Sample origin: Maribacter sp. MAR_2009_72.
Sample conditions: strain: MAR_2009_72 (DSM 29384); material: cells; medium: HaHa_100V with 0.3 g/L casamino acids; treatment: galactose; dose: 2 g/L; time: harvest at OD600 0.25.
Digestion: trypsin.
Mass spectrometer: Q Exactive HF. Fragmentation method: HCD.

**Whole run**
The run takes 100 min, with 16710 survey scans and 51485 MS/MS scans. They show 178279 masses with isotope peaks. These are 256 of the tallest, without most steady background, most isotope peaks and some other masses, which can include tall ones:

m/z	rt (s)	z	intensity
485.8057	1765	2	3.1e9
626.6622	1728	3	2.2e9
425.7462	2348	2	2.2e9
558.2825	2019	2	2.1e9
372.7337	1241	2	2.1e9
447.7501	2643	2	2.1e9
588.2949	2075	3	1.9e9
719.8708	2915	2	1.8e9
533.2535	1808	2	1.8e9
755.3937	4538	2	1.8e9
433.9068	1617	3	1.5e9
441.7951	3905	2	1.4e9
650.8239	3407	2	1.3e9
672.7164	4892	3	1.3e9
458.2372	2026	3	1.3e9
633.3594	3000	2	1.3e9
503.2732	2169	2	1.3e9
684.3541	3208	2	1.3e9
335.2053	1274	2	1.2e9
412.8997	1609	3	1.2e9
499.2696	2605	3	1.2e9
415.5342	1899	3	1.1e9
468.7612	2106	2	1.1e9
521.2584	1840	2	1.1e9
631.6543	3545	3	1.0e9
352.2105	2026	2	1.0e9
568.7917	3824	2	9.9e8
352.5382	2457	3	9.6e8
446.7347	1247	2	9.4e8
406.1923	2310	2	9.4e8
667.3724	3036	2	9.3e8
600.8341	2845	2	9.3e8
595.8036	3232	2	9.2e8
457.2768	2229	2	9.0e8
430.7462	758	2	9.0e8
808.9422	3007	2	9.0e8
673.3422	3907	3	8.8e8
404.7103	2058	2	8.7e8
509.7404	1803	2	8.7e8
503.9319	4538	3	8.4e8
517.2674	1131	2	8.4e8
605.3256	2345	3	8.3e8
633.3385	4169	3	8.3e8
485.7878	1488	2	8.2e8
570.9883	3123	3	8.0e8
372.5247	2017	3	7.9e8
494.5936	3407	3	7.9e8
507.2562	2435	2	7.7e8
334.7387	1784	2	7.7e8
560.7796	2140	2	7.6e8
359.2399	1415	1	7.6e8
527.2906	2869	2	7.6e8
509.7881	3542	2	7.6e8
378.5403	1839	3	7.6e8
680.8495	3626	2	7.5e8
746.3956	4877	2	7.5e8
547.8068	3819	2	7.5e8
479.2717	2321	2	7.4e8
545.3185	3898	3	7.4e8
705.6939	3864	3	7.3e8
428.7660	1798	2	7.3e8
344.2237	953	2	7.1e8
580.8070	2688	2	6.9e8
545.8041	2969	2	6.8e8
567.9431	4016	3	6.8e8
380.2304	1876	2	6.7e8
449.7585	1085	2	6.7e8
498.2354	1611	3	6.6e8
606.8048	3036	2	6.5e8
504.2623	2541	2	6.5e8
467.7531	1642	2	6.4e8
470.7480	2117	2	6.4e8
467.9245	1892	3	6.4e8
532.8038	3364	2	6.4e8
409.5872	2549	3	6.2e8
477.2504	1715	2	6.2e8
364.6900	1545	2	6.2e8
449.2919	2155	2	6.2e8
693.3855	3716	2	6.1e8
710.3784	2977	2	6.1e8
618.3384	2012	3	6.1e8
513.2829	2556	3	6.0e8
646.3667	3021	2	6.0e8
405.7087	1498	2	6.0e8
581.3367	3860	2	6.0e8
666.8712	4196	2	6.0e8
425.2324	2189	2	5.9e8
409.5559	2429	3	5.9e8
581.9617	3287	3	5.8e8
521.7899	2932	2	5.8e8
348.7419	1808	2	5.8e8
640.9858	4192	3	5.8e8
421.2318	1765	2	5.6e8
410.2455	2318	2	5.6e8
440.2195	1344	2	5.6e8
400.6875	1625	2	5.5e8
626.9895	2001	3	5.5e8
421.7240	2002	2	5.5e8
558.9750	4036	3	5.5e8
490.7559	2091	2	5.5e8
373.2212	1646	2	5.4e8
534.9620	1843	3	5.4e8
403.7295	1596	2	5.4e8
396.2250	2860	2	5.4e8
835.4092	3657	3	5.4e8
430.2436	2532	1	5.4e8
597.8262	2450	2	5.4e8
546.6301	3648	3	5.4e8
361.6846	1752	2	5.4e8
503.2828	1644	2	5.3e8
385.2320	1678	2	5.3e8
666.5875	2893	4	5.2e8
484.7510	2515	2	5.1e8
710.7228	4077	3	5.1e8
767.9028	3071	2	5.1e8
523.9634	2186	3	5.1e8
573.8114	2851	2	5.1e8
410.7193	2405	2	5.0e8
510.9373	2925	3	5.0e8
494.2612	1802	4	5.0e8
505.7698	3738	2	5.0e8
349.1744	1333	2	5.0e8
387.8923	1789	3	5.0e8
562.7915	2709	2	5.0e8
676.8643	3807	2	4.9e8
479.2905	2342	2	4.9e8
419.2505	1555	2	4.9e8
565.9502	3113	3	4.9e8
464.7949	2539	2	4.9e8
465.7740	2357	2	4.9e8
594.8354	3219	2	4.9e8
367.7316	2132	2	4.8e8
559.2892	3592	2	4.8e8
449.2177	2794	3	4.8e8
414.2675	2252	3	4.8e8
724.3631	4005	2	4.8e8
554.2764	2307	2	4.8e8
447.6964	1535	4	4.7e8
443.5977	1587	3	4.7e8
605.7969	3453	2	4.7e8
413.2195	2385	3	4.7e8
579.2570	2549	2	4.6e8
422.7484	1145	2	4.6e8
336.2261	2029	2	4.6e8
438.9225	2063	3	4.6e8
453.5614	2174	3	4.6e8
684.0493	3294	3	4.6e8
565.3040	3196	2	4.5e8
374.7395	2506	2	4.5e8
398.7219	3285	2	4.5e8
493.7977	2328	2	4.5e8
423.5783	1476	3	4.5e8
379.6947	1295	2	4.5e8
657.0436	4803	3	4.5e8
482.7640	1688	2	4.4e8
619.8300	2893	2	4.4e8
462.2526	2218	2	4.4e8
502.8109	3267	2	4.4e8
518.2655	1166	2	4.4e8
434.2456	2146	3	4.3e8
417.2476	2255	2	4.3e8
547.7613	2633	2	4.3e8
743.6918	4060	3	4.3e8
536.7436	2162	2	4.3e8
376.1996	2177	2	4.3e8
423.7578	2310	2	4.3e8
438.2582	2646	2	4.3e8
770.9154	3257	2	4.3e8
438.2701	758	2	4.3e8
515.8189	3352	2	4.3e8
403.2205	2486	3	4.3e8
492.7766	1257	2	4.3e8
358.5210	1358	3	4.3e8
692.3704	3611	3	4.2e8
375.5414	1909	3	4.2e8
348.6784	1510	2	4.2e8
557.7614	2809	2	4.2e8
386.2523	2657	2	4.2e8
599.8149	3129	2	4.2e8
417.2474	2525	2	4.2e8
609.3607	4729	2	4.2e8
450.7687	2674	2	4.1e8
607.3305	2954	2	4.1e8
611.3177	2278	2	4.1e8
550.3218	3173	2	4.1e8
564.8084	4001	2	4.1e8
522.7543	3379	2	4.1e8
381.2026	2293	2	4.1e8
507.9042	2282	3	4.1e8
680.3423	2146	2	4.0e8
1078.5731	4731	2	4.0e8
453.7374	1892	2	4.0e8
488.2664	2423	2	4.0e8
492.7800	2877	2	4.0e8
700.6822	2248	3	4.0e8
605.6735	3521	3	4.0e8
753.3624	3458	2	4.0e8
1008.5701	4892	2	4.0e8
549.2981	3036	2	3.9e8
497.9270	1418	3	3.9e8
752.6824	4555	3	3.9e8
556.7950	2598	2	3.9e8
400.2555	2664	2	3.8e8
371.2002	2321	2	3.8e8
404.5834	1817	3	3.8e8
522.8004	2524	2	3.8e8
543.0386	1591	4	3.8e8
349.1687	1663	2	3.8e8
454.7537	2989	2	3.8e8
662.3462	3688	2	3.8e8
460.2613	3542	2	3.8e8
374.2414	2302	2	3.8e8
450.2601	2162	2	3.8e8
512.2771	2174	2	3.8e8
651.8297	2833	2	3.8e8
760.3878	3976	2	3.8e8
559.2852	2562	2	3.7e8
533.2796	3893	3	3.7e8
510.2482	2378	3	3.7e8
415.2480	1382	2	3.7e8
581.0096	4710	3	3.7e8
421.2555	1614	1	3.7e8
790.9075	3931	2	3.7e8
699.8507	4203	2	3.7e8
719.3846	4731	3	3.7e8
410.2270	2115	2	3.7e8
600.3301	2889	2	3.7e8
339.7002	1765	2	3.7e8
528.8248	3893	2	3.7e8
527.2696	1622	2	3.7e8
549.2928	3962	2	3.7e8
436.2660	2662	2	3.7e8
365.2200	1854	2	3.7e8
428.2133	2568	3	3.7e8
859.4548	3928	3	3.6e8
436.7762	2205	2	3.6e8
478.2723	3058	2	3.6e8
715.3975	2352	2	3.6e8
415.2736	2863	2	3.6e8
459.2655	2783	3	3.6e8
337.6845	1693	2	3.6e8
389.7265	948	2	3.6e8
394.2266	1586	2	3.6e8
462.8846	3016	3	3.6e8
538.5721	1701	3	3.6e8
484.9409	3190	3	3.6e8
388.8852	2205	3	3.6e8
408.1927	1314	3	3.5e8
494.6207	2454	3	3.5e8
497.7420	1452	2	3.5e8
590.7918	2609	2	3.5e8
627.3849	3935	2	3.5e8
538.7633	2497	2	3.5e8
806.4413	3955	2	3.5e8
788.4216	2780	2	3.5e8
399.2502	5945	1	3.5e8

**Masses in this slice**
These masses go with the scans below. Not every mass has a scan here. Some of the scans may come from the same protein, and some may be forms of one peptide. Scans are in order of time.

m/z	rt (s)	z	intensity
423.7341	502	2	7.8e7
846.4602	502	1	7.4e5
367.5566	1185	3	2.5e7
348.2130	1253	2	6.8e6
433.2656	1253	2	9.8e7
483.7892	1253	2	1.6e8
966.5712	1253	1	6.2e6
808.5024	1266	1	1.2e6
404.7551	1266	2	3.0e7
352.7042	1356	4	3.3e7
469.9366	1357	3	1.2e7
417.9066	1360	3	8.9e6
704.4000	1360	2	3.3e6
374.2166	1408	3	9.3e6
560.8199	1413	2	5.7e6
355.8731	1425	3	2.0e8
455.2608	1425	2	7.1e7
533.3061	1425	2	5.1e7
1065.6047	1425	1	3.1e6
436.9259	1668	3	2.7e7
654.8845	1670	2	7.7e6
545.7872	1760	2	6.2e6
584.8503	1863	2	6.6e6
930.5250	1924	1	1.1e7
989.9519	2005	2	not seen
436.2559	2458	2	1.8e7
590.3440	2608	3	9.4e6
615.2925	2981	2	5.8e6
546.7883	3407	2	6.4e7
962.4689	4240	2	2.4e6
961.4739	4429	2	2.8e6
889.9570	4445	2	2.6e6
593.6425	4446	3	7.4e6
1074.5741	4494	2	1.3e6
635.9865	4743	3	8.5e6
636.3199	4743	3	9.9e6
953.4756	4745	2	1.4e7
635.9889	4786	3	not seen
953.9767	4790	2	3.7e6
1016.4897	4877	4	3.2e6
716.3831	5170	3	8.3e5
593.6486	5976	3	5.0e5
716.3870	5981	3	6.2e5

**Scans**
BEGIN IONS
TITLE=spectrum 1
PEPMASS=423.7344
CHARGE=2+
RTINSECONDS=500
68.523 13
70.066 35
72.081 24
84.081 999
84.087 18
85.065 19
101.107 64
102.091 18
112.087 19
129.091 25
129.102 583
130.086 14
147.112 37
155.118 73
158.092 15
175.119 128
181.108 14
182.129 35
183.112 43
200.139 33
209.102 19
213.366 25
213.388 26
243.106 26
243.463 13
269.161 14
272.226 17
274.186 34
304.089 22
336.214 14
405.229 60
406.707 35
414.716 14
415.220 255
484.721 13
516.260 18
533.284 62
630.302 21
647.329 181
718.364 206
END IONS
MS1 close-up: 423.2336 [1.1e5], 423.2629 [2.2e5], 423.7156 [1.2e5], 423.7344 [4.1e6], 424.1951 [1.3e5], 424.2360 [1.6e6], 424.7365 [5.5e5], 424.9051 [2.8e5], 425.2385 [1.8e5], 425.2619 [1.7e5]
Suggested sequence: KANQMVR
How sure: 99%
From: Large ribosomal subunit protein uL1 (rplA, A0A1H4J848, Maribacter dokdonensis)
Peaks accounted for:
175.119	y1
274.186	y2
405.229	y3
533.284	y4
647.329	y5
718.364	y6
200.139	b2
158.092	y1-NH3
516.260	y4-NH3
630.302	y5-NH3
182.129	b2-H2O
183.112	b2-NH3
101.107	a1
415.220	prec-NH3(2+)
72.081	imm(V)
84.081	imm(K-NH3)
112.087	imm(R-NH3)

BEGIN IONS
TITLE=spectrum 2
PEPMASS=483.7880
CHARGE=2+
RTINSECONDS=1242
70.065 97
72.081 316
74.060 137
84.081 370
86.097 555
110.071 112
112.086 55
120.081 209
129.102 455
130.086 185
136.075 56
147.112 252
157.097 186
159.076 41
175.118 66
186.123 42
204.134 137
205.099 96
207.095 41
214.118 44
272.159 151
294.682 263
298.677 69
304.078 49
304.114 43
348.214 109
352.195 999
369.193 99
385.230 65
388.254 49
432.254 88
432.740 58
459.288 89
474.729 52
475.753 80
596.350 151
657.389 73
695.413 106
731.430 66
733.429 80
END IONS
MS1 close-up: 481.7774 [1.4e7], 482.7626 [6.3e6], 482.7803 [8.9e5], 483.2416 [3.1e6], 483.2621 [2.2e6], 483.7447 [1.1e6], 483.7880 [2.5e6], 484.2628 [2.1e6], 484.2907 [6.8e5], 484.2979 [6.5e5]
Suggested sequence: TGIVHAAIGK
How sure: 99%
From: Large ribosomal subunit protein uL1 (rplA, A0A1H4J848, Maribacter dokdonensis)
Peaks accounted for:
147.112	y1
204.134	y2
388.254	y4
459.288	y5
596.350	y6
298.677	y6(2+)
695.413	y7
348.214	y7(2+)
159.076	b2
272.159	b3
129.102	y1-H2O
130.086	y1-NH3
186.123	y2-H2O
74.060	a1
72.081	imm(V)
84.081	imm(K-NH3)
86.097	imm(L/I)
110.071	imm(H)

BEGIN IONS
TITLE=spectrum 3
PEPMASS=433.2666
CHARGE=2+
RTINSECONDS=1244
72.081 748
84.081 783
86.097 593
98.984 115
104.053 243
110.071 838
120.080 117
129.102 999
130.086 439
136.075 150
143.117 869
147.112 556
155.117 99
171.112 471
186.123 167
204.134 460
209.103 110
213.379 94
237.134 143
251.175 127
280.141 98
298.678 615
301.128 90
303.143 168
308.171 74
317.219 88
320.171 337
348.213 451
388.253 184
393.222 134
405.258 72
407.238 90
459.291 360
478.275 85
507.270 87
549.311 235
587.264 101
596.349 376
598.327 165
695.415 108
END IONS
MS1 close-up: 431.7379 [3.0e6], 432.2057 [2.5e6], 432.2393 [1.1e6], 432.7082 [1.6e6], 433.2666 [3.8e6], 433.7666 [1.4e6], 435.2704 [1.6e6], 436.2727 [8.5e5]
Against scan 2, this peptide measures about 101.04 Da lighter. The two peak together, so the shorter may have broken off the longer in the ion source. The peaks in common include scan 2's y1, y2, y4, y5, y6, y6(2+), y7 and y7(2+). Shifted by that mass: scan 2's b3 to 171.112 (b2 here).
Suggested sequence: GIVHAAIGK
How sure: 99%
From: Large ribosomal subunit protein uL1 (rplA, A0A1H4J848, Maribacter dokdonensis)
Peaks accounted for:
147.112	y1
204.134	y2
317.219	y3
388.253	y4
459.291	y5
596.349	y6
298.678	y6(2+)
695.415	y7
348.213	y7(2+)
171.112	b2
407.238	b4
478.275	b5
549.311	b6
129.102	y1-H2O
130.086	y1-NH3
186.123	y2-H2O
143.117	a2
209.103	int. HA
237.134	int. VH
280.141	int. HAA
308.171	int. VHA
393.222	int. HAAI
72.081	imm(V)
84.081	imm(K-NH3)
86.097	imm(L/I)
110.071	imm(H)

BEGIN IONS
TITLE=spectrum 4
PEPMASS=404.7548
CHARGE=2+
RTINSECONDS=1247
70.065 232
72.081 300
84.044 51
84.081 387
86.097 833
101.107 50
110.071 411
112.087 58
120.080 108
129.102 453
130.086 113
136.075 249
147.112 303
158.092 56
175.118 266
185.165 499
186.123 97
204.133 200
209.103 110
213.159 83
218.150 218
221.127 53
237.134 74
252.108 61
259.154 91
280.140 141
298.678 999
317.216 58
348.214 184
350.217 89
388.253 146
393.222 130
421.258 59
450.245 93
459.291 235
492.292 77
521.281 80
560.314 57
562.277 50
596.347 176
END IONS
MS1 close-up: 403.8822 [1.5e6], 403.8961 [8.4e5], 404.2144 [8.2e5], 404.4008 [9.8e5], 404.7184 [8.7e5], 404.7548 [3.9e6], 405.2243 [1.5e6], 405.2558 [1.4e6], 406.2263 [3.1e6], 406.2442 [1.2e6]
Compared with scan 3, this peptide measures about 57.02 Da lighter. Shared peaks include that scan's y1, y2, y3, y4, y5, y6, y6(2+) and y7(2+). Moved by the same mass: that scan's b4 to 350.217 (b3 here), b5 to 421.258 (b4 here), b6 to 492.292 (b5 here).
Suggested sequence: IVHAAIGK
How sure: 99%
From: Large ribosomal subunit protein uL1 (rplA, A0A1H4J848, Maribacter dokdonensis)
Peaks accounted for:
147.112	y1
204.133	y2
317.216	y3
388.253	y4
459.291	y5
596.347	y6
298.678	y6(2+)
348.214	y7(2+)
213.159	b2
350.217	b3
421.258	b4
492.292	b5
129.102	y1-H2O
130.086	y1-NH3
186.123	y2-H2O
185.165	a2
209.103	int. HA
237.134	int. VH
280.140	int. HAA
393.222	int. HAAI
72.081	imm(V)
84.081	imm(K-NH3)
86.097	imm(L/I)
101.107	imm(K)
110.071	imm(H)

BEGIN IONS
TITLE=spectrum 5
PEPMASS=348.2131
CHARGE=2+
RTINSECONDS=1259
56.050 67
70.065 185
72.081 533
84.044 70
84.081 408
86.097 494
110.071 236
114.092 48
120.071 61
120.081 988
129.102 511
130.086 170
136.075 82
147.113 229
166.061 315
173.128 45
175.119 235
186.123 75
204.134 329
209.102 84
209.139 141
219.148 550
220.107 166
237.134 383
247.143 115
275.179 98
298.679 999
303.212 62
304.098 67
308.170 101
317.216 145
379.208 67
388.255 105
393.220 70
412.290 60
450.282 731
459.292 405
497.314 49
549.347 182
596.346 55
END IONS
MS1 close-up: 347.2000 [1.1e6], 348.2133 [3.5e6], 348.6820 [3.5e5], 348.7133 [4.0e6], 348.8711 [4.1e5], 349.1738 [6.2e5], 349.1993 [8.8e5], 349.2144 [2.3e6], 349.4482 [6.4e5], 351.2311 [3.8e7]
Relative to scan 4, the neutral mass is about 113.08 Da lighter. The peaks in common include scan 4's y1, y2, y3, y4, y5, y6 and y6(2+). Shifted by that mass: scan 4's b3 to 237.134 (b2 here), b4 to 308.170 (b3 here), b5 to 379.208 (b4 here).
Suggested sequence: VHAAIGK
How sure: 99%
From: Large ribosomal subunit protein uL1 (rplA, A0A1H4J848, Maribacter dokdonensis)
Peaks accounted for:
147.113	y1
204.134	y2
317.216	y3
388.255	y4
459.292	y5
596.346	y6
298.679	y6(2+)
237.134	b2
308.170	b3
379.208	b4
129.102	y1-H2O
130.086	y1-NH3
186.123	y2-H2O
209.139	a2
209.102	int. HA
72.081	imm(V)
84.081	imm(K-NH3)
86.097	imm(L/I)
110.071	imm(H)

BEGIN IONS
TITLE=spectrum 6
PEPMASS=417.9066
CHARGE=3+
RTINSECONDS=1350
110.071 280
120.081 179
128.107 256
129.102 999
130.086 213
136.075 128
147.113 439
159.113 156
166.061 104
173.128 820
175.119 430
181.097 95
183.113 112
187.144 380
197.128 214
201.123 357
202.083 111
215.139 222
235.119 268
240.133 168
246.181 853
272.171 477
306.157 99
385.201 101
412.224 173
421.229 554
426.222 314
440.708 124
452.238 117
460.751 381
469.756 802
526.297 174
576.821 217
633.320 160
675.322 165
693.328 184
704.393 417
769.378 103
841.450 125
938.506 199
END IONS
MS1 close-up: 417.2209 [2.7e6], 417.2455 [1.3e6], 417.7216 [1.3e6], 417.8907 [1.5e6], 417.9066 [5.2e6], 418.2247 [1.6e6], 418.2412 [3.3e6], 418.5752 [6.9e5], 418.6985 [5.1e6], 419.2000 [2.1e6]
Suggested sequence: VTLPHGTGKDVK
How sure: 99%
From: Large ribosomal subunit protein uL1 (rplA, A0A1H4J848, Maribacter dokdonensis)
Peaks accounted for:
147.113	y1
246.181	y2
704.393	y7
841.450	y8
421.229	y8(2+)
938.506	y9
469.756	y9(2+)
526.297	y10(2+)
576.821	y11(2+)
201.123	b2
129.102	y1-H2O
130.086	y1-NH3
460.751	y9-H2O(2+)
183.113	b2-H2O
173.128	a2
187.144	int. TL-CO
197.128	int. TL-H2O
215.139	int. TL
235.119	int. PH
110.071	imm(H)

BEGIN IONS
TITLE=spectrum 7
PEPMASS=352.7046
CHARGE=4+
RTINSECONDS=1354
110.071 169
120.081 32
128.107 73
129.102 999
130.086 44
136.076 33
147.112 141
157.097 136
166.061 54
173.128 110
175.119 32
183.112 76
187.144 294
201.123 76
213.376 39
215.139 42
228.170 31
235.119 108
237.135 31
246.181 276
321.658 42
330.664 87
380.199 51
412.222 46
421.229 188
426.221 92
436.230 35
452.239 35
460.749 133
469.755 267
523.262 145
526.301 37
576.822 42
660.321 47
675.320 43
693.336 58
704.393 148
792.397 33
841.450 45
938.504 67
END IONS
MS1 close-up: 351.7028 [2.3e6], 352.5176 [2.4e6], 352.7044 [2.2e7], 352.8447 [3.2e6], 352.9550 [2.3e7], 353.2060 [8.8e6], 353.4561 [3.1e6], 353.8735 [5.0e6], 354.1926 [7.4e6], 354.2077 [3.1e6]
Against scan 6, the neutral mass is about 156.09 Da heavier. The peaks in common include scan 6's y2, y7, y8, y8(2+), y9, y9(2+), y10(2+) and y11(2+).
Suggested sequence: GVVTLPHGTGKDVK
How sure: 99%
From: Large ribosomal subunit protein uL1 (rplA, A0A1H4J848, Maribacter dokdonensis)
Peaks accounted for:
147.112	y1
246.181	y2
704.393	y7
841.450	y8
421.229	y8(2+)
938.504	y9
469.755	y9(2+)
526.301	y10(2+)
576.822	y11(2+)
157.097	b2
130.086	y1-NH3
412.222	y8-H2O(2+)
460.749	y9-H2O(2+)
129.102	a2
228.170	a3
173.128	int. VT-CO
183.112	int. VT-H2O
187.144	int. TL-CO
201.123	int. VT
215.139	int. TL
235.119	int. PH
110.071	imm(H)

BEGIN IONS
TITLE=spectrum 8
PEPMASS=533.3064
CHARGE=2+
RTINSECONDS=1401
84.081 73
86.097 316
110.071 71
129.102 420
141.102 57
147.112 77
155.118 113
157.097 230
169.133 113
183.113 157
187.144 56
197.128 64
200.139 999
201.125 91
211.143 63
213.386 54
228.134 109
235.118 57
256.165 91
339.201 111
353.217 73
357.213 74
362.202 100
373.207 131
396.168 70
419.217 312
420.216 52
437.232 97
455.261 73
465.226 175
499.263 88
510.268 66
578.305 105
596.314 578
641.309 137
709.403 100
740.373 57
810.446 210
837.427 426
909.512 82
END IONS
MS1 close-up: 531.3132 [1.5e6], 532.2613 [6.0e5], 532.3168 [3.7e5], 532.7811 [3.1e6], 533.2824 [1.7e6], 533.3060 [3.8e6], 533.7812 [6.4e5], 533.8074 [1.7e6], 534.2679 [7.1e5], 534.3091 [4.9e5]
Against scan 7, the neutral mass is about 342.19 Da lighter. The peaks in common include scan 7's b2 and y1. Moved by the same mass: that scan's y7 to 362.202 (y4 here), y8 to 499.263 (y5 here), y9 to 596.314 (y6 here).
Suggested sequence: GVVTLPHGTGK
How sure: 99%
From: Large ribosomal subunit protein uL1 (rplA, A0A1H4J848, Maribacter dokdonensis)
Peaks accounted for:
147.112	y1
362.202	y4
499.263	y5
596.314	y6
709.403	y7
810.446	y8
909.512	y9
455.261	y9(2+)
157.097	b2
256.165	b3
357.213	b4
578.305	y6-H2O
339.201	b4-H2O
129.102	a2
183.113	int. VT-H2O
201.125	int. VT
211.143	int. LP
235.118	int. PH
84.081	imm(K-NH3)
86.097	imm(L/I)
110.071	imm(H)
Looks chimeric with: NIPVMHPEK (2+, m/z 532.78): b2 228.134, y3 373.207, y4 510.268, y5 641.309, y6 740.373, y7 837.427

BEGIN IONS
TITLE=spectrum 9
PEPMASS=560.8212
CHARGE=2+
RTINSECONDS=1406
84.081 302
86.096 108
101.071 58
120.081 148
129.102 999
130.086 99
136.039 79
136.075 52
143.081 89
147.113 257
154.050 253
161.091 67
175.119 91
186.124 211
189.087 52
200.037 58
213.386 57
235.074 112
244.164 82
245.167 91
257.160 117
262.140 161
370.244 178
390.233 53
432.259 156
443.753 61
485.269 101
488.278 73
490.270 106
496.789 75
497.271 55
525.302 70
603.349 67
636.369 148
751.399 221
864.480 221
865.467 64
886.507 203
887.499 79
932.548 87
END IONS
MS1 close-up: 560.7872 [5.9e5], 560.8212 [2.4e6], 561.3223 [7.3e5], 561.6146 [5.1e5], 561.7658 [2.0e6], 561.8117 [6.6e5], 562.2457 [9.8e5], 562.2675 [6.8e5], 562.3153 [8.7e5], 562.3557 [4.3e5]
Suggested sequence: AGKIDFKVDK
How sure: 99%
From: Large ribosomal subunit protein uL1 (rplA, A0A1H4J848, Maribacter dokdonensis)
Peaks accounted for:
147.113	y1
262.140	y2
636.369	y5
751.399	y6
864.480	y7
496.789	y8(2+)
525.302	y9(2+)
257.160	b3
370.244	b4
485.269	b5
129.102	y1-H2O
130.086	y1-NH3
488.278	y8-NH3(2+)
101.071	a2
84.081	imm(K-NH3)
86.096	imm(L/I)
120.081	imm(F)

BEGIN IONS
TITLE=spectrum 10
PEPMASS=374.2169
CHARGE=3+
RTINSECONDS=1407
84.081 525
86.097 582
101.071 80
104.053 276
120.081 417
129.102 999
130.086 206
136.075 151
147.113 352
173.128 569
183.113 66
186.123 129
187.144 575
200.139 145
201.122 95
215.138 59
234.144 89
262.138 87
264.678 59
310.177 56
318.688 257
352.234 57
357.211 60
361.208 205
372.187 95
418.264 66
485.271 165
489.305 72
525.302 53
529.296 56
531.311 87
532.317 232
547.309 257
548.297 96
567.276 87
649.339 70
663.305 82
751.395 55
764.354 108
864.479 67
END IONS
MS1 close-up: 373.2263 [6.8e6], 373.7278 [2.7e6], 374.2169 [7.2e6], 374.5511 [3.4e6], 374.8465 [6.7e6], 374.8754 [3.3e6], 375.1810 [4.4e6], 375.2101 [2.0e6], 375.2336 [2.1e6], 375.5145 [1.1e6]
The same neutral mass as scan 9, at another charge and at about the same time. Recurring here: scan 9's b5, y1, y2, y6, y7 and y9(2+).
Suggested sequence: AGKIDFKVDK
How sure: 99%
From: Large ribosomal subunit protein uL1 (rplA, A0A1H4J848, Maribacter dokdonensis)
Peaks accounted for:
147.113	y1
262.138	y2
361.208	y3
489.305	y4
318.688	y5(2+)
751.395	y6
864.479	y7
525.302	y9(2+)
485.271	b5
129.102	y1-H2O
130.086	y1-NH3
310.177	y5-NH3(2+)
120.081	b3-H2O(2+)
352.234	b4-H2O
101.071	a2
357.211	int. KID
84.081	imm(K-NH3)
86.097	imm(L/I)

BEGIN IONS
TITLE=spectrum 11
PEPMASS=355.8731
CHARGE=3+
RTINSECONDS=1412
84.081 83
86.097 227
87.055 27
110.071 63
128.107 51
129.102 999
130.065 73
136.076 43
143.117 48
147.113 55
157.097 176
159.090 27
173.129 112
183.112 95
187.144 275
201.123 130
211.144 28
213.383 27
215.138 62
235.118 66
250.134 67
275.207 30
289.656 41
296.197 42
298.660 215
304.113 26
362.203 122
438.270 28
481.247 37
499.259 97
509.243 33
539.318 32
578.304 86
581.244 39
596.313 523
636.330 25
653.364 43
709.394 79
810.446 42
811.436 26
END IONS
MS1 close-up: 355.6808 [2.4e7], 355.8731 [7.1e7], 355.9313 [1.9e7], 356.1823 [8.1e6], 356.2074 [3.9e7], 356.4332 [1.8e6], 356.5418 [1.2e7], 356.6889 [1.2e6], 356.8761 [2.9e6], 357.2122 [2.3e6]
Same neutral mass as scan 8, at another charge and at about the same time. The peaks in common include that scan's b2, y1, y4, y5, y6, y7 and y8.
Suggested sequence: GVVTLPHGTGK
How sure: 99%
From: Large ribosomal subunit protein uL1 (rplA, A0A1H4J848, Maribacter dokdonensis)
Peaks accounted for:
147.113	y1
362.203	y4
499.259	y5
250.134	y5(2+)
596.313	y6
298.660	y6(2+)
709.394	y7
810.446	y8
157.097	b2
481.247	y5-H2O
578.304	y6-H2O
289.656	y6-H2O(2+)
129.102	a2
173.129	int. VT-CO
183.112	int. VT-H2O
187.144	int. TL-CO
201.123	int. VT
211.144	int. LP
215.138	int. TL
235.118	int. PH
84.081	imm(K-NH3)
86.097	imm(L/I)
110.071	imm(H)

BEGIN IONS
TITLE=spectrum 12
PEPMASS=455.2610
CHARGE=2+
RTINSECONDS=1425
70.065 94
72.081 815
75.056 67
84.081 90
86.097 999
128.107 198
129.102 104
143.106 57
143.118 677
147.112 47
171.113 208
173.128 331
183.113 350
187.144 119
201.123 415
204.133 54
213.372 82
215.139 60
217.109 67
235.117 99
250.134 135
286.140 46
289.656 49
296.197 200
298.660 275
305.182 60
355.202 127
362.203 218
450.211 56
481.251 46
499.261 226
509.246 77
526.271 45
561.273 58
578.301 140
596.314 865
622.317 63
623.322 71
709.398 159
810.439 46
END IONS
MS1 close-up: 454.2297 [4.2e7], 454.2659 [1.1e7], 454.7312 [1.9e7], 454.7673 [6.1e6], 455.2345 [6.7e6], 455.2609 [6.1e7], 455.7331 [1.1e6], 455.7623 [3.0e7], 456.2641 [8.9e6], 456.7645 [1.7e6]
Against scan 11, the neutral mass is about 156.09 Da lighter. The two peak together, so the shorter may have broken off the longer in the ion source. The peaks in common include scan 11's y1, y4, y5, y5(2+), y6, y6(2+), y7 and y8.
Suggested sequence: VTLPHGTGK
How sure: 99%
From: Large ribosomal subunit protein uL1 (rplA, A0A1H4J848, Maribacter dokdonensis)
Peaks accounted for:
147.112	y1
204.133	y2
305.182	y3
362.203	y4
499.261	y5
250.134	y5(2+)
596.314	y6
298.660	y6(2+)
709.398	y7
355.202	y7(2+)
810.439	y8
201.123	b2
129.102	y1-H2O
481.251	y5-H2O
578.301	y6-H2O
289.656	y6-H2O(2+)
183.113	b2-H2O
296.197	b3-H2O
173.128	a2
187.144	int. TL-CO
215.139	int. TL
235.117	int. PH
450.211	int. PHGTG
70.065	imm(P)
72.081	imm(V)
84.081	imm(K-NH3)
86.097	imm(L/I)

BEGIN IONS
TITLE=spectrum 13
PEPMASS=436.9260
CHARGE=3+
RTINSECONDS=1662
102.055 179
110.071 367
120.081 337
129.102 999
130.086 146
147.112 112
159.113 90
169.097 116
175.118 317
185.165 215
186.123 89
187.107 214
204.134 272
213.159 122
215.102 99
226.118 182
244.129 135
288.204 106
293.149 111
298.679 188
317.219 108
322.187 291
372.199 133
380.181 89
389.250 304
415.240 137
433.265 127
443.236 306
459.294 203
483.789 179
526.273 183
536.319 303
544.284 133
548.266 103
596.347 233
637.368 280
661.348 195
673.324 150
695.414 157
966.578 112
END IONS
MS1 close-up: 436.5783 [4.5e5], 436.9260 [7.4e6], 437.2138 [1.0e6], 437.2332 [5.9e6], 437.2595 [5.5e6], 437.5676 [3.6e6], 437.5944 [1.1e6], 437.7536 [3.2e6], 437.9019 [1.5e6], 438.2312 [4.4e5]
Compared with scan 2, the neutral mass is about 342.19 Da heavier. Shared peaks include scan 2's y1, y2, y5, y6, y6(2+) and y7.
Suggested sequence: VDKTGIVHAAIGK
How sure: 99%
From: Large ribosomal subunit protein uL1 (rplA, A0A1H4J848, Maribacter dokdonensis)
Peaks accounted for:
147.112	y1
204.134	y2
317.219	y3
159.113	y3(2+)
459.294	y5
596.347	y6
298.679	y6(2+)
695.414	y7
433.265	y9(2+)
966.578	y10
483.789	y10(2+)
215.102	b2
129.102	y1-H2O
130.086	y1-NH3
186.123	y2-H2O
187.107	a2
110.071	imm(H)
Looks chimeric with: RGTGATETFTIR (3+, m/z 437.23): y1 175.118, y2 288.204, b4 372.199, y3 389.250, b5 443.236, y4 536.319, b6 544.284, y5 637.368, b7 673.324

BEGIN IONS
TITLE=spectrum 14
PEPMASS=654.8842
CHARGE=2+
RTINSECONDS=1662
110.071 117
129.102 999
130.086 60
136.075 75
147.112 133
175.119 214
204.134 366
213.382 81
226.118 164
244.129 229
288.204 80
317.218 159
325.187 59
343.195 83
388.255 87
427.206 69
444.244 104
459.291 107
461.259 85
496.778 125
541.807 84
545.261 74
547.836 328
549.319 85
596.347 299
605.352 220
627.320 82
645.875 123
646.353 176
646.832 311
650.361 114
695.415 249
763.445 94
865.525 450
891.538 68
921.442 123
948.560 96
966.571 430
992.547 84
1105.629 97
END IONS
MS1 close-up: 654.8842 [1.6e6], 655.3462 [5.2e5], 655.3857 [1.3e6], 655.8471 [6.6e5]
Same neutral mass as scan 13, at another charge and at about the same time. The peaks in common include scan 13's y1, y2, y3, y5, y6, y7 and y10.
Suggested sequence: VDKTGIVHAAIGK
How sure: 99%
From: Large ribosomal subunit protein uL1 (rplA, A0A1H4J848, Maribacter dokdonensis)
Peaks accounted for:
147.112	y1
204.134	y2
317.218	y3
388.255	y4
459.291	y5
596.347	y6
695.415	y7
865.525	y9
966.571	y10
547.836	y11(2+)
605.352	y12(2+)
343.195	b3
444.244	b4
461.259	b9(2+)
992.547	b10
496.778	b10(2+)
1105.629	b11
129.102	y1-H2O
130.086	y1-NH3
948.560	y10-H2O
325.187	b3-H2O
645.875	prec-H2O(2+)
244.129	int. DK
110.071	imm(H)

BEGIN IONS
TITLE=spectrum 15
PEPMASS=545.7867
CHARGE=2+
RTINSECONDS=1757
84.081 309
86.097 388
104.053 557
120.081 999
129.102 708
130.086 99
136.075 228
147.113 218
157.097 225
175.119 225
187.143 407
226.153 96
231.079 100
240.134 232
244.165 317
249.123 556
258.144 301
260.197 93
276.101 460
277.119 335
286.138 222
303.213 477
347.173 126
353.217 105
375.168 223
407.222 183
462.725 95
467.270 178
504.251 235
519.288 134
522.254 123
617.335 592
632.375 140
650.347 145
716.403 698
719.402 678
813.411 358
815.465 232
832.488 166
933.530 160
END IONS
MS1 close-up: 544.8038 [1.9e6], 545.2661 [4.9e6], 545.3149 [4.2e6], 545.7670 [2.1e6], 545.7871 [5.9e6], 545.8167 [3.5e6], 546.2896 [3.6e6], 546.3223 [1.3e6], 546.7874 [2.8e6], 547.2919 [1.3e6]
Suggested sequence: SGMVVINQSR
How sure: 99%
From: DNA mismatch repair protein MutL (mutL, A0A1H4Q5U2, Maribacter dokdonensis)
Peaks accounted for:
175.119	y1
504.251	y4
617.335	y5
716.403	y6
815.465	y7
276.101	b3
375.168	b4
347.173	a4
86.097	imm(L/I)
104.053	imm(M)
Looks chimeric with: GVTISITDKR (2+, m/z 545.32): b2 157.097, b3 258.144, y2 303.213, y4 519.288, y5 632.375, y6 719.402, y7 832.488, y8 933.530

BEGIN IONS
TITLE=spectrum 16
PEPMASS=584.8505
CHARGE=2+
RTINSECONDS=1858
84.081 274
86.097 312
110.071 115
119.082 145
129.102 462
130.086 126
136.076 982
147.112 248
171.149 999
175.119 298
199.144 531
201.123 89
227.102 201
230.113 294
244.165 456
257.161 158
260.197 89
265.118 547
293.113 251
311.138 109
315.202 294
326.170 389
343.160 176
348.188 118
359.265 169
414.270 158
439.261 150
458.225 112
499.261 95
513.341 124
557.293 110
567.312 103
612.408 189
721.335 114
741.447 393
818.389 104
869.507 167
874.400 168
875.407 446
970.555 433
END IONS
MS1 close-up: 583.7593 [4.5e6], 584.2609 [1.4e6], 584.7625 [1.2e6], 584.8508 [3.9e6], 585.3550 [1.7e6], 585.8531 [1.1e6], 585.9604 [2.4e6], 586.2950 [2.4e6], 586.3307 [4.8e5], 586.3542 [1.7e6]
Suggested sequence: IVSQEVVVAPK
How sure: 99%
From: DNA mismatch repair protein MutL (mutL, A0A1H4Q5U2, Maribacter dokdonensis)
Peaks accounted for:
147.112	y1
244.165	y2
315.202	y3
414.270	y4
513.341	y5
612.408	y6
741.447	y7
869.507	y8
557.293	b5
129.102	y1-H2O
130.086	y1-NH3
84.081	imm(K-NH3)
86.097	imm(L/I)

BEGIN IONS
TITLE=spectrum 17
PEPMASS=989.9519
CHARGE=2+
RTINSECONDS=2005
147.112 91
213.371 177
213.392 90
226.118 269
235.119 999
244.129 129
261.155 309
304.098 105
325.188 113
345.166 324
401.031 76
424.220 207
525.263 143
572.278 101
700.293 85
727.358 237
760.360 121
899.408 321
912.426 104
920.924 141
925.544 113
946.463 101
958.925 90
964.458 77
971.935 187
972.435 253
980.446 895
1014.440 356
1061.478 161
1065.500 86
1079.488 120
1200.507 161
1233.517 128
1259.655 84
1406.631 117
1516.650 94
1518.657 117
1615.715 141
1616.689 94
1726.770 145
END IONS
Suggested sequence: not identified

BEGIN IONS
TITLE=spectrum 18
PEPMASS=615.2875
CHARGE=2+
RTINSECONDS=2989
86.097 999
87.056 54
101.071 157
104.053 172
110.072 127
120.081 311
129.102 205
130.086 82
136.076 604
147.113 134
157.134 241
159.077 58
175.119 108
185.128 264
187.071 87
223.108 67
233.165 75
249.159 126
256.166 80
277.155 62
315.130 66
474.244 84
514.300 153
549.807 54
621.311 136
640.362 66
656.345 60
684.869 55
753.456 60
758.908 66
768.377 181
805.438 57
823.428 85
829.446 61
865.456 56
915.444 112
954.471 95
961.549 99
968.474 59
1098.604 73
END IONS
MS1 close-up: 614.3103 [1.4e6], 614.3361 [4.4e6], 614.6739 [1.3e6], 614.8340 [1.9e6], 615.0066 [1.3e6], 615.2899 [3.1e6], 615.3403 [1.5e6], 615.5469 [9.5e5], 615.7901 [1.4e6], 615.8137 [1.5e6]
Suggested sequence: GEQFFFANNR
How sure: 99%
From: DNA mismatch repair protein MutL (mutL, A0A1H4Q5U2, Maribacter dokdonensis)
Peaks accounted for:
175.119	y1
474.244	y4
621.311	y5
768.377	y6
915.444	y7
187.071	b2
315.130	b3
159.077	a2
87.056	imm(N)
101.071	imm(Q)
120.081	imm(F)

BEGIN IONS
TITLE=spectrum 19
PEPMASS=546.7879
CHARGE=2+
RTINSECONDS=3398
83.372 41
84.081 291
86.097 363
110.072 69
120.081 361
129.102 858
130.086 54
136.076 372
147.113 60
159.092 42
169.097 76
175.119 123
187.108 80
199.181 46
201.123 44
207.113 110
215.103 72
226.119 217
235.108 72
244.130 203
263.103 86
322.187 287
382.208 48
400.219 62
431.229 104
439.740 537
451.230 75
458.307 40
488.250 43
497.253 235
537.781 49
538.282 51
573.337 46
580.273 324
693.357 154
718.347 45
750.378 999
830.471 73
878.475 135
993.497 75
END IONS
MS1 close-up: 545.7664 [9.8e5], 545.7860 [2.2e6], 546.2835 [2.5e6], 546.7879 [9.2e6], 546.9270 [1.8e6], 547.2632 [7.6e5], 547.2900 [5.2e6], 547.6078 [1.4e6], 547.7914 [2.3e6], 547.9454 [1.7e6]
Suggested sequence: FDASVDLAVR
How sure: 40%
Not ruled out: FDASVDIAVR, 40%
Mass alone cannot separate the I and L versions.
From: Large ribosomal subunit protein uL1 (rplA, A0A1H4J848, Maribacter dokdonensis)
Peaks accounted for (top candidate):
175.119	y1
458.307	y4
573.337	y5
830.471	y8
263.103	b2
235.108	a2
537.781	prec-H2O(2+)
86.097	imm(L/I)
120.081	imm(F)
538.282	prec-H2O(2+)+i

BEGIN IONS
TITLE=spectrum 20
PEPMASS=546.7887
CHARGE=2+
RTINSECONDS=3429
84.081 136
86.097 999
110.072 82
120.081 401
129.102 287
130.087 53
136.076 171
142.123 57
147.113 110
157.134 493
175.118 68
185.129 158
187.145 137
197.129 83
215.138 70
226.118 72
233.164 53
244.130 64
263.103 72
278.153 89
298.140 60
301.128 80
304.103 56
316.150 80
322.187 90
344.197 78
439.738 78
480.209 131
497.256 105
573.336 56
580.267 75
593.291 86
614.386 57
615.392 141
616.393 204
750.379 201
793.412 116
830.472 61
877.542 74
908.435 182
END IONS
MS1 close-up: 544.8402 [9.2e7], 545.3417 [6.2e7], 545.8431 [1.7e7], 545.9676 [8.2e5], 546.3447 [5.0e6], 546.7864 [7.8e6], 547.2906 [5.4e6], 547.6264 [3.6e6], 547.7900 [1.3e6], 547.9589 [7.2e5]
Suggested sequence: FDASVDLAVR
How sure: 35%
Not ruled out: FDASVDIAVR, 35%; ALNSLISDMK selected as M+1, 10%
From: Large ribosomal subunit protein uL1 (rplA, A0A1H4J848, Maribacter dokdonensis), if the peptide is right
Peaks accounted for (top candidate):
175.118	y1
573.336	y5
830.472	y8
263.103	b2
86.097	imm(L/I)
120.081	imm(F)

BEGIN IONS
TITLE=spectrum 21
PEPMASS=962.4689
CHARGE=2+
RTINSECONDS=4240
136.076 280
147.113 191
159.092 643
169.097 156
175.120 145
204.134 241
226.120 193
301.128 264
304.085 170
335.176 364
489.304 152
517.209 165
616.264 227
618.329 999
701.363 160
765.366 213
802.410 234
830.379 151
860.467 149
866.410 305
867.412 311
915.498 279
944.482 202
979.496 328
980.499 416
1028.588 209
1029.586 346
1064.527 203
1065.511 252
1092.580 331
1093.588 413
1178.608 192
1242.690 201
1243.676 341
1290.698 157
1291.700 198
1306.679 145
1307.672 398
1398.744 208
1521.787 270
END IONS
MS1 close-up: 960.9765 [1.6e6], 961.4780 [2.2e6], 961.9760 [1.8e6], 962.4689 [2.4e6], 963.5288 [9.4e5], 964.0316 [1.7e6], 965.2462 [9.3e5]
Suggested sequence: GGWTDVDVIITM[+15.9949]PSVMGK selected as M+2
How sure: 90%
From: Large ribosomal subunit protein uL1 (rplA, A0A1H4J848, Maribacter dokdonensis)
Peaks accounted for:
147.113	y1
204.134	y2
335.176	y3
618.329	y6
765.366	y7
866.410	y8
979.496	y9
1092.580	y10
1306.679	y12
301.128	b3
517.209	b5
616.264	b6
830.379	b8
701.363	y7-CH4SO
915.498	y9-CH4SO
1028.588	y10-CH4SO
802.410	y15-H2O(2+)
159.092	imm(W)
867.412	y8+i
980.499	y9+i
1029.586	y10-CH4SO+i
1093.588	y10+i
1307.672	y12+i

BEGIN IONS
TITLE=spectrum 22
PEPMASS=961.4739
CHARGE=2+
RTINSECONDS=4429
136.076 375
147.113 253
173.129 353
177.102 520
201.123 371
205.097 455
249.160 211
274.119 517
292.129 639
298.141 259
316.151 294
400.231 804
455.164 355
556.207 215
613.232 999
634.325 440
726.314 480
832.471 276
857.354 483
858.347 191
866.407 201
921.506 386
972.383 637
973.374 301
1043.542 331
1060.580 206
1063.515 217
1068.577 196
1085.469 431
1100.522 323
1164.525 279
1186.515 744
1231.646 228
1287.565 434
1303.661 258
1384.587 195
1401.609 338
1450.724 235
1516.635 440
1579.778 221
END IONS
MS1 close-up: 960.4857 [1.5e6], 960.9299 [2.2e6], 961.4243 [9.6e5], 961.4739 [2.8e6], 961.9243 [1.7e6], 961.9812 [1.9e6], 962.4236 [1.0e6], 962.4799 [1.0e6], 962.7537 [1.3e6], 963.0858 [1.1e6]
Suggested sequence: GGWTDVDVIITMPSVM[+15.9949]GK
How sure: 60%
From: Large ribosomal subunit protein uL1 (rplA, A0A1H4J848, Maribacter dokdonensis), if the peptide is right
Peaks accounted for:
147.113	y1
634.325	y6
866.407	y8

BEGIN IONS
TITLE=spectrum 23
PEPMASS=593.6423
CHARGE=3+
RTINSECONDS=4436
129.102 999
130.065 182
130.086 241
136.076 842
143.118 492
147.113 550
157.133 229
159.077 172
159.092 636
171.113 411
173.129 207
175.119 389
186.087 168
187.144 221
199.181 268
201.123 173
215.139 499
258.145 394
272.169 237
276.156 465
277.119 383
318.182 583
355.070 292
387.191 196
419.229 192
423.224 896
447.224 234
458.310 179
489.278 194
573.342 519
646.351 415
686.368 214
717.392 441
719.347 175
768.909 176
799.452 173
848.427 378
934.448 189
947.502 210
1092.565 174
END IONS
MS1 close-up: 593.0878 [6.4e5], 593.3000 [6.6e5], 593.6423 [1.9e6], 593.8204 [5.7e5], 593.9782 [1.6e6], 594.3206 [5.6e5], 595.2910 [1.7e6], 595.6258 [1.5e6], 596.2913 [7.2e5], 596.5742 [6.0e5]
Suggested sequence: EITNTKFDASVDLAVR
How sure: 90%
From: Large ribosomal subunit protein uL1 (rplA, A0A1H4J848, Maribacter dokdonensis)
Peaks accounted for:
175.119	y1
458.310	y4
573.342	y5
1092.565	y10
768.909	y14(2+)
215.139	a2

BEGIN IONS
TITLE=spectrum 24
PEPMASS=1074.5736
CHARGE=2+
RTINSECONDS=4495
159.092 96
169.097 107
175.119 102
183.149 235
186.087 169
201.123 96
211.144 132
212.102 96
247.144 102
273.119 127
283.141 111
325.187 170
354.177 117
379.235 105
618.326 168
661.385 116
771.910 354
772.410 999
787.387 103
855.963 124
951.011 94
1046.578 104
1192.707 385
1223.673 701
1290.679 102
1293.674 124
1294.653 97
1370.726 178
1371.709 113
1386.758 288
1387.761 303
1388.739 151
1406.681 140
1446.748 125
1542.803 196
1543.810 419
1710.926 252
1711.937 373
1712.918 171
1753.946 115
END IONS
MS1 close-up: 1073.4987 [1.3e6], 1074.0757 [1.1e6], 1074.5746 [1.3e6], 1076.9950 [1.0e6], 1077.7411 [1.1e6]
Suggested sequence: IKGGWTDVDVIITMPSVMGK selected as M+1
How sure: 60%
Not ruled out: VDDIKPSSRRYPAIIFDR, 10%
The evidence is split between these peptides.
From: Large ribosomal subunit protein uL1 (rplA, A0A1H4J848, Maribacter dokdonensis), if the peptide is right
Peaks accounted for (top candidate):
618.326	y6
1290.679	y12
159.092	imm(W)

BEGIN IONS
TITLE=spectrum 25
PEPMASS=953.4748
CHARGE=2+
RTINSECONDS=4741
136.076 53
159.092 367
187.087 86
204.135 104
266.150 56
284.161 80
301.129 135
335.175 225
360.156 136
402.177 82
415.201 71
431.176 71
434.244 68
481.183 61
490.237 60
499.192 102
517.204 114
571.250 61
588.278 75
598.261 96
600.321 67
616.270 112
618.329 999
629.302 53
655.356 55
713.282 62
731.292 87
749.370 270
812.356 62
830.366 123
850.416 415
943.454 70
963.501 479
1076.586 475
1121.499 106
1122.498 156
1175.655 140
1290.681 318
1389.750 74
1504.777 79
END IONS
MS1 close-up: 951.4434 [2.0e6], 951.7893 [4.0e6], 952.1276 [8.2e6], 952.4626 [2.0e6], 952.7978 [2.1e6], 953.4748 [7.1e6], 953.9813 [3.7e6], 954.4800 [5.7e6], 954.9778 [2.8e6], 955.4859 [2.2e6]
Suggested sequence: GGWTDVDVIITMPSVMGK
How sure: 99%
From: Large ribosomal subunit protein uL1 (rplA, A0A1H4J848, Maribacter dokdonensis)
Peaks accounted for:
204.135	y2
335.175	y3
434.244	y4
618.329	y6
749.370	y7
850.416	y8
963.501	y9
1076.586	y10
1175.655	y11
1290.681	y12
1389.750	y13
1504.777	y14
301.129	b3
402.177	b4
517.204	b5
616.270	b6
830.366	b8
943.454	b9
600.321	y6-H2O
499.192	b5-H2O
598.261	b6-H2O
812.356	b8-H2O
588.278	a6
266.150	int. PSV-H2O
284.161	int. PSV
415.201	int. MPSV
431.176	int. TDVD
159.092	imm(W)

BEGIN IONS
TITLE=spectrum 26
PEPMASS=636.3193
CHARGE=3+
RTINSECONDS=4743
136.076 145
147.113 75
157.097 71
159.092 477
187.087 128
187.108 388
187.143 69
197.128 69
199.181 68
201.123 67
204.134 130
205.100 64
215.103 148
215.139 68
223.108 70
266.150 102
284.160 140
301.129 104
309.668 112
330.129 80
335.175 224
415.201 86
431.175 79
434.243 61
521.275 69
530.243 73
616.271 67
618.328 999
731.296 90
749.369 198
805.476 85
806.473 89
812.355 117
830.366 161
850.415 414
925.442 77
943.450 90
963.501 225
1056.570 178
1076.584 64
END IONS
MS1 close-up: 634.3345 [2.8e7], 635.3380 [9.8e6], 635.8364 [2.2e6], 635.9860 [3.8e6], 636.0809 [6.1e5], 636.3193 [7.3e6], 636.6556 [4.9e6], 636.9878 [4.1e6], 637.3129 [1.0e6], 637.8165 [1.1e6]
Suggested sequence: GGWTDVDVIITMPSVMGK selected as M+1
How sure: 99%
From: Large ribosomal subunit protein uL1 (rplA, A0A1H4J848, Maribacter dokdonensis)
Peaks accounted for:
147.113	y1
204.134	y2
335.175	y3
434.243	y4
521.275	y5
618.328	y6
309.668	y6(2+)
749.369	y7
850.415	y8
963.501	y9
1076.584	y10
301.129	b3
616.271	b6
731.296	b7
830.366	b8
943.450	b9
187.108	y2-NH3
812.355	b8-H2O
925.442	b9-H2O
187.143	int. IT-CO
197.128	int. IT-H2O
215.103	int. DV
215.139	int. IT
266.150	int. PSV-H2O
284.160	int. PSV
330.129	int. DVD
415.201	int. MPSV
431.175	int. TDVD
159.092	imm(W)

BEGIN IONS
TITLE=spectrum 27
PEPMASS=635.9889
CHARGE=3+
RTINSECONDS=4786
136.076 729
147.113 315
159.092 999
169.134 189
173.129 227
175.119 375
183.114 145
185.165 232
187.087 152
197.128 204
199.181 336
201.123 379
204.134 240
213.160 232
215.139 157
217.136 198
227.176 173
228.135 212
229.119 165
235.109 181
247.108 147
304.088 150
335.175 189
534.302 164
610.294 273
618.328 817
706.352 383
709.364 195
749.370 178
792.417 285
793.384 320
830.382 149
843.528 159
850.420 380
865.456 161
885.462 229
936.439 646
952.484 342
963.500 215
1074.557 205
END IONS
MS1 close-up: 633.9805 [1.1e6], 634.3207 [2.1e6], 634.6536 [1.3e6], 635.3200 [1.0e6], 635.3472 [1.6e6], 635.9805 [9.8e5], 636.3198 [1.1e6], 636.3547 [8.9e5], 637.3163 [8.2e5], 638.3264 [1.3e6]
Same neutral mass as scan 25, at another charge. Recurring here: scan 25's y2, y3, y6, y7, y8 and y9.
Suggested sequence: GGWTDVDVIITMPSVMGK
How sure: 90%
From: Large ribosomal subunit protein uL1 (rplA, A0A1H4J848, Maribacter dokdonensis)
Peaks accounted for:
147.113	y1
204.134	y2
335.175	y3
618.328	y6
749.370	y7
850.420	y8
963.500	y9
159.092	imm(W)

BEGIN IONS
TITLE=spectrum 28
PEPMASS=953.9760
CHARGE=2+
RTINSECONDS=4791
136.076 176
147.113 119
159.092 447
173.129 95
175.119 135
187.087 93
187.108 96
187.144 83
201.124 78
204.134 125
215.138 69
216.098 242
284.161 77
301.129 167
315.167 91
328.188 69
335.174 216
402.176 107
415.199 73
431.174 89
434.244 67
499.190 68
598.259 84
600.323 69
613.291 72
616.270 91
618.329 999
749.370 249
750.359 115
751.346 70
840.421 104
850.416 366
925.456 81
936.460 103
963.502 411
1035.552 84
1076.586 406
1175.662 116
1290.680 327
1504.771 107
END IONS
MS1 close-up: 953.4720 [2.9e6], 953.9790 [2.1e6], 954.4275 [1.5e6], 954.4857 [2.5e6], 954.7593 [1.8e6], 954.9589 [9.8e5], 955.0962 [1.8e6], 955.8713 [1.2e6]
Suggested sequence: GGWTDVDVIITMPSVMGK selected as M+1
How sure: 99%
From: Large ribosomal subunit protein uL1 (rplA, A0A1H4J848, Maribacter dokdonensis)
Peaks accounted for:
147.113	y1
204.134	y2
335.174	y3
434.244	y4
618.329	y6
749.370	y7
850.416	y8
963.502	y9
1076.586	y10
1175.662	y11
1290.680	y12
1504.771	y14
301.129	b3
402.176	b4
616.270	b6
187.108	y2-NH3
600.323	y6-H2O
499.190	b5-H2O
598.259	b6-H2O
187.144	int. IT-CO
215.138	int. IT
284.161	int. PSV
328.188	int. DVI
415.199	int. MPSV
431.174	int. TDVD
159.092	imm(W)

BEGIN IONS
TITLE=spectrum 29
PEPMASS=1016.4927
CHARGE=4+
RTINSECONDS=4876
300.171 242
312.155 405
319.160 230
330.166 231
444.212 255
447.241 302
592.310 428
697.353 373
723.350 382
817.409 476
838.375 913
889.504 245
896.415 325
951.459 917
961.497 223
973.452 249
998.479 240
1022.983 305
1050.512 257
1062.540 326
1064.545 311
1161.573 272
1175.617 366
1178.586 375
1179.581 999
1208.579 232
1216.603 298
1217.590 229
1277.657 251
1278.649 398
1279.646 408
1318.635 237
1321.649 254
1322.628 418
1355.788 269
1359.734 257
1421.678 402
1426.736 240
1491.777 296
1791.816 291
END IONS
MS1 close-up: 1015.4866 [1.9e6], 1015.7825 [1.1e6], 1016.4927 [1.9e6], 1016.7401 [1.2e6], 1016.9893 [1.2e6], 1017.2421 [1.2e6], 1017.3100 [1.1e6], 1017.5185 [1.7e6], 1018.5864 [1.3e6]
Suggested sequence: IWFINPNTMTEEGYIETVTNSSIVNSANELEFVDGK selected as M+1
How sure: 50%
Peaks accounted for:
319.160	y3
1050.512	y9
1208.579	y11
1322.628	y12
1421.678	y13
1062.540	y20(2+)
300.171	b2
447.241	b3
1791.816	b15-H2O

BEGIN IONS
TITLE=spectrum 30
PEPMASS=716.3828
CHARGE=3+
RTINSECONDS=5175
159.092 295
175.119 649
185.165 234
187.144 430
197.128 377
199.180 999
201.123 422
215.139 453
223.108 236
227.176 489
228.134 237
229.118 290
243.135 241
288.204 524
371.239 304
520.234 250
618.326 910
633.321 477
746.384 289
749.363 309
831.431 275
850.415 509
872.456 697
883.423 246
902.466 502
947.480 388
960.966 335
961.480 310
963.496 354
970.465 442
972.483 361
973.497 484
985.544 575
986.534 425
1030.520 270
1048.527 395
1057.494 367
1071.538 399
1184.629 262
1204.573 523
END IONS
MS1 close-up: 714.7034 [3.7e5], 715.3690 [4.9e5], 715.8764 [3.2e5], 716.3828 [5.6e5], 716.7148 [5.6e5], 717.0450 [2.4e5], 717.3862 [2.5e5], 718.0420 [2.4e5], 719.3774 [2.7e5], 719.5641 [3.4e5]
Against scan 27, the neutral mass is about 241.18 Da heavier. The peaks in common include scan 27's y6, y7, y8 and y9.
Suggested sequence: IKGGWTDVDVIITMPSVMGK
How sure: 90%
From: Large ribosomal subunit protein uL1 (rplA, A0A1H4J848, Maribacter dokdonensis)
Peaks accounted for:
618.326	y6
749.363	y7
850.415	y8
963.496	y9
972.483	b9
1071.538	b10
1184.629	b11
159.092	imm(W)

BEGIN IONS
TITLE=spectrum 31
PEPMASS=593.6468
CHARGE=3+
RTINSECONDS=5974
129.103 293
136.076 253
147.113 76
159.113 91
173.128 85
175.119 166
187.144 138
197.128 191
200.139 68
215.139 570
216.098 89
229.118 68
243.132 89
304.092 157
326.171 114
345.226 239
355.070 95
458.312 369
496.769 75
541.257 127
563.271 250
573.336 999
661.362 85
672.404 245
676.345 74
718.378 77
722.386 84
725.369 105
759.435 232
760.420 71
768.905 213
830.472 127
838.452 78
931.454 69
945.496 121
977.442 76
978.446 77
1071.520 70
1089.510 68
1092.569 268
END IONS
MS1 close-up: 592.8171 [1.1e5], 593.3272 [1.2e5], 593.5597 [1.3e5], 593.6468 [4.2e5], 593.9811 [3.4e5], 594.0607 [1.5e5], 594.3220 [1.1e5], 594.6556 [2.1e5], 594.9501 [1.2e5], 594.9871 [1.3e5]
Same precursor as scan 23, but 26 min later. The peaks in common include scan 23's y1, y4, y5, y10 and y14(2+).
Suggested sequence: EITNTKFDASVDLAVR
How sure: 99%
From: Large ribosomal subunit protein uL1 (rplA, A0A1H4J848, Maribacter dokdonensis)
Peaks accounted for:
175.119	y1
345.226	y3
458.312	y4
573.336	y5
672.404	y6
759.435	y7
830.472	y8
945.496	y9
1092.569	y10
661.362	y12(2+)
718.378	y13(2+)
768.905	y14(2+)
243.132	b2
326.171	b3-H2O
541.257	b5-H2O
931.454	b8-H2O
1089.510	b10-H2O
215.139	a2
216.098	int. TN
229.118	int. DL

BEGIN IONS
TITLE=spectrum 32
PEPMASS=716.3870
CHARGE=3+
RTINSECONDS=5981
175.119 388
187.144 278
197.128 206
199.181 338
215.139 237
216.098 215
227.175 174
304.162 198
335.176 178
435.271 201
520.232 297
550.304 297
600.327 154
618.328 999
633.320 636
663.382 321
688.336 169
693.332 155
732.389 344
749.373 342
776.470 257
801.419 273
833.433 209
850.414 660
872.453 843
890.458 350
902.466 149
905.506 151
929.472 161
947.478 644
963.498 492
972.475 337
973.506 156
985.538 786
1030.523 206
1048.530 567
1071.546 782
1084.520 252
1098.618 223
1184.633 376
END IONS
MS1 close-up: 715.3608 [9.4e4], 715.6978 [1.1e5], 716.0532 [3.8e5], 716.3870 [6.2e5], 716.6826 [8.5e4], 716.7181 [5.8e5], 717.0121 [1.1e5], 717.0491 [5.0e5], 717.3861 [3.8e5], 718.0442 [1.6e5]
Same precursor as scan 30, but 13 min later. Recurring here: scan 30's b9, b10, b11, y6, y7, y8 and y9.
Suggested sequence: IKGGWTDVDVIITMPSVMGK
How sure: 90%
From: Large ribosomal subunit protein uL1 (rplA, A0A1H4J848, Maribacter dokdonensis)
Peaks accounted for:
335.176	y3
618.328	y6
749.373	y7
850.414	y8
963.498	y9
972.475	b9
1071.546	b10
1184.633	b11
Looks chimeric with: KAMLEDIAILTGGTVISEER (3+, m/z 716.05): y1 175.119, y2 304.162, y4 520.232, y5 633.320, b6 688.336, y6 732.389, b7 801.419, y7 833.433, b8 872.453, y8 890.458, y9 947.478, b9 985.538, y10 1048.530, b10 1098.618

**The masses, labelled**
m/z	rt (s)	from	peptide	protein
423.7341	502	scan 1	KANQMVR	rplA
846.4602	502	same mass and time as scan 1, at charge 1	KANQMVR	rplA
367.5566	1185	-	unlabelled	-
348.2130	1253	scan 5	VHAAIGK	rplA
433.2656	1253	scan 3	GIVHAAIGK	rplA
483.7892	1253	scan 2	TGIVHAAIGK	rplA
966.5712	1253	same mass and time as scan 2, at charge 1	TGIVHAAIGK	rplA
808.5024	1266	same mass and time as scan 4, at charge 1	IVHAAIGK	rplA
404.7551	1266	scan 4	IVHAAIGK	rplA
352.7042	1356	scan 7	GVVTLPHGTGKDVK	rplA
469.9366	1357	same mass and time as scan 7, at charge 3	GVVTLPHGTGKDVK	rplA
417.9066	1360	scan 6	VTLPHGTGKDVK	rplA
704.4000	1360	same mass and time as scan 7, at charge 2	GVVTLPHGTGKDVK	rplA
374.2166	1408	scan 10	AGKIDFKVDK	rplA
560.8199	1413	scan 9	AGKIDFKVDK	rplA
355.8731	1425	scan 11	GVVTLPHGTGK	rplA
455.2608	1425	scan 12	VTLPHGTGK	rplA
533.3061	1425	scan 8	GVVTLPHGTGK	rplA
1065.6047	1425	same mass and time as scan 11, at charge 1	GVVTLPHGTGK	rplA
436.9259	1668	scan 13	VDKTGIVHAAIGK	rplA
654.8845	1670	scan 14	VDKTGIVHAAIGK	rplA
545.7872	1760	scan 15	SGMVVINQSR	mutL
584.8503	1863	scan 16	IVSQEVVVAPK	mutL
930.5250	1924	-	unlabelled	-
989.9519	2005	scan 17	unlabelled	-
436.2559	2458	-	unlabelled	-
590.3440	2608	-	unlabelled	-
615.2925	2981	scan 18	GEQFFFANNR	mutL
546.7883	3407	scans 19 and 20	FDASVDLAVR (I or L uncertain)	rplA
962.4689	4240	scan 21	GGWTDVDVIITM[+15.9949]PSVMGK selected as M+2	rplA
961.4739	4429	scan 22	GGWTDVDVIITMPSVM[+15.9949]GK (uncertain)	rplA, if the peptide is right
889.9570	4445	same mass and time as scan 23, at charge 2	EITNTKFDASVDLAVR	rplA
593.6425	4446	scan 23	EITNTKFDASVDLAVR	rplA
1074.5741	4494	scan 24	IKGGWTDVDVIITMPSVMGK selected as M+1 (uncertain)	rplA, if the peptide is right
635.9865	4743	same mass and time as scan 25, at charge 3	GGWTDVDVIITMPSVMGK	rplA
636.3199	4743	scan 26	GGWTDVDVIITMPSVMGK selected as M+1	rplA
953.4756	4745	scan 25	GGWTDVDVIITMPSVMGK	rplA
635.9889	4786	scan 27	GGWTDVDVIITMPSVMGK	rplA
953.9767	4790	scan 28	GGWTDVDVIITMPSVMGK selected as M+1	rplA
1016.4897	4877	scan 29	IWFINPNTMTEEGYIETVTNSSIVNSANELEFVDGK selected as M+1 (uncertain)	-
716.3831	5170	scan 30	IKGGWTDVDVIITMPSVMGK	rplA
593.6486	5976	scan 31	EITNTKFDASVDLAVR	rplA
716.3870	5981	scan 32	IKGGWTDVDVIITMPSVMGK	rplA

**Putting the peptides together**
- Scans 1, 2, 3, 4, 5, 6, 7, 8, 9, 10, 11, 12, 13, 14, 19, 21, 23, 25, 26, 27, 28, 30, 31 and 32: 15 peptides of Large ribosomal subunit protein uL1 (rplA, A0A1H4J848, Maribacter dokdonensis). These scans cover residues 32-47, 54-74, 104-123 and 158-177 of its 229 residues. Scans 20, 22 and 24 may belong here too.
- Scans 15, 16 and 18: 3 peptides of DNA mismatch repair protein MutL (mutL, A0A1H4Q5U2, Maribacter dokdonensis). These scans cover residues 132-142, 248-257 and 449-458 of its 617 residues.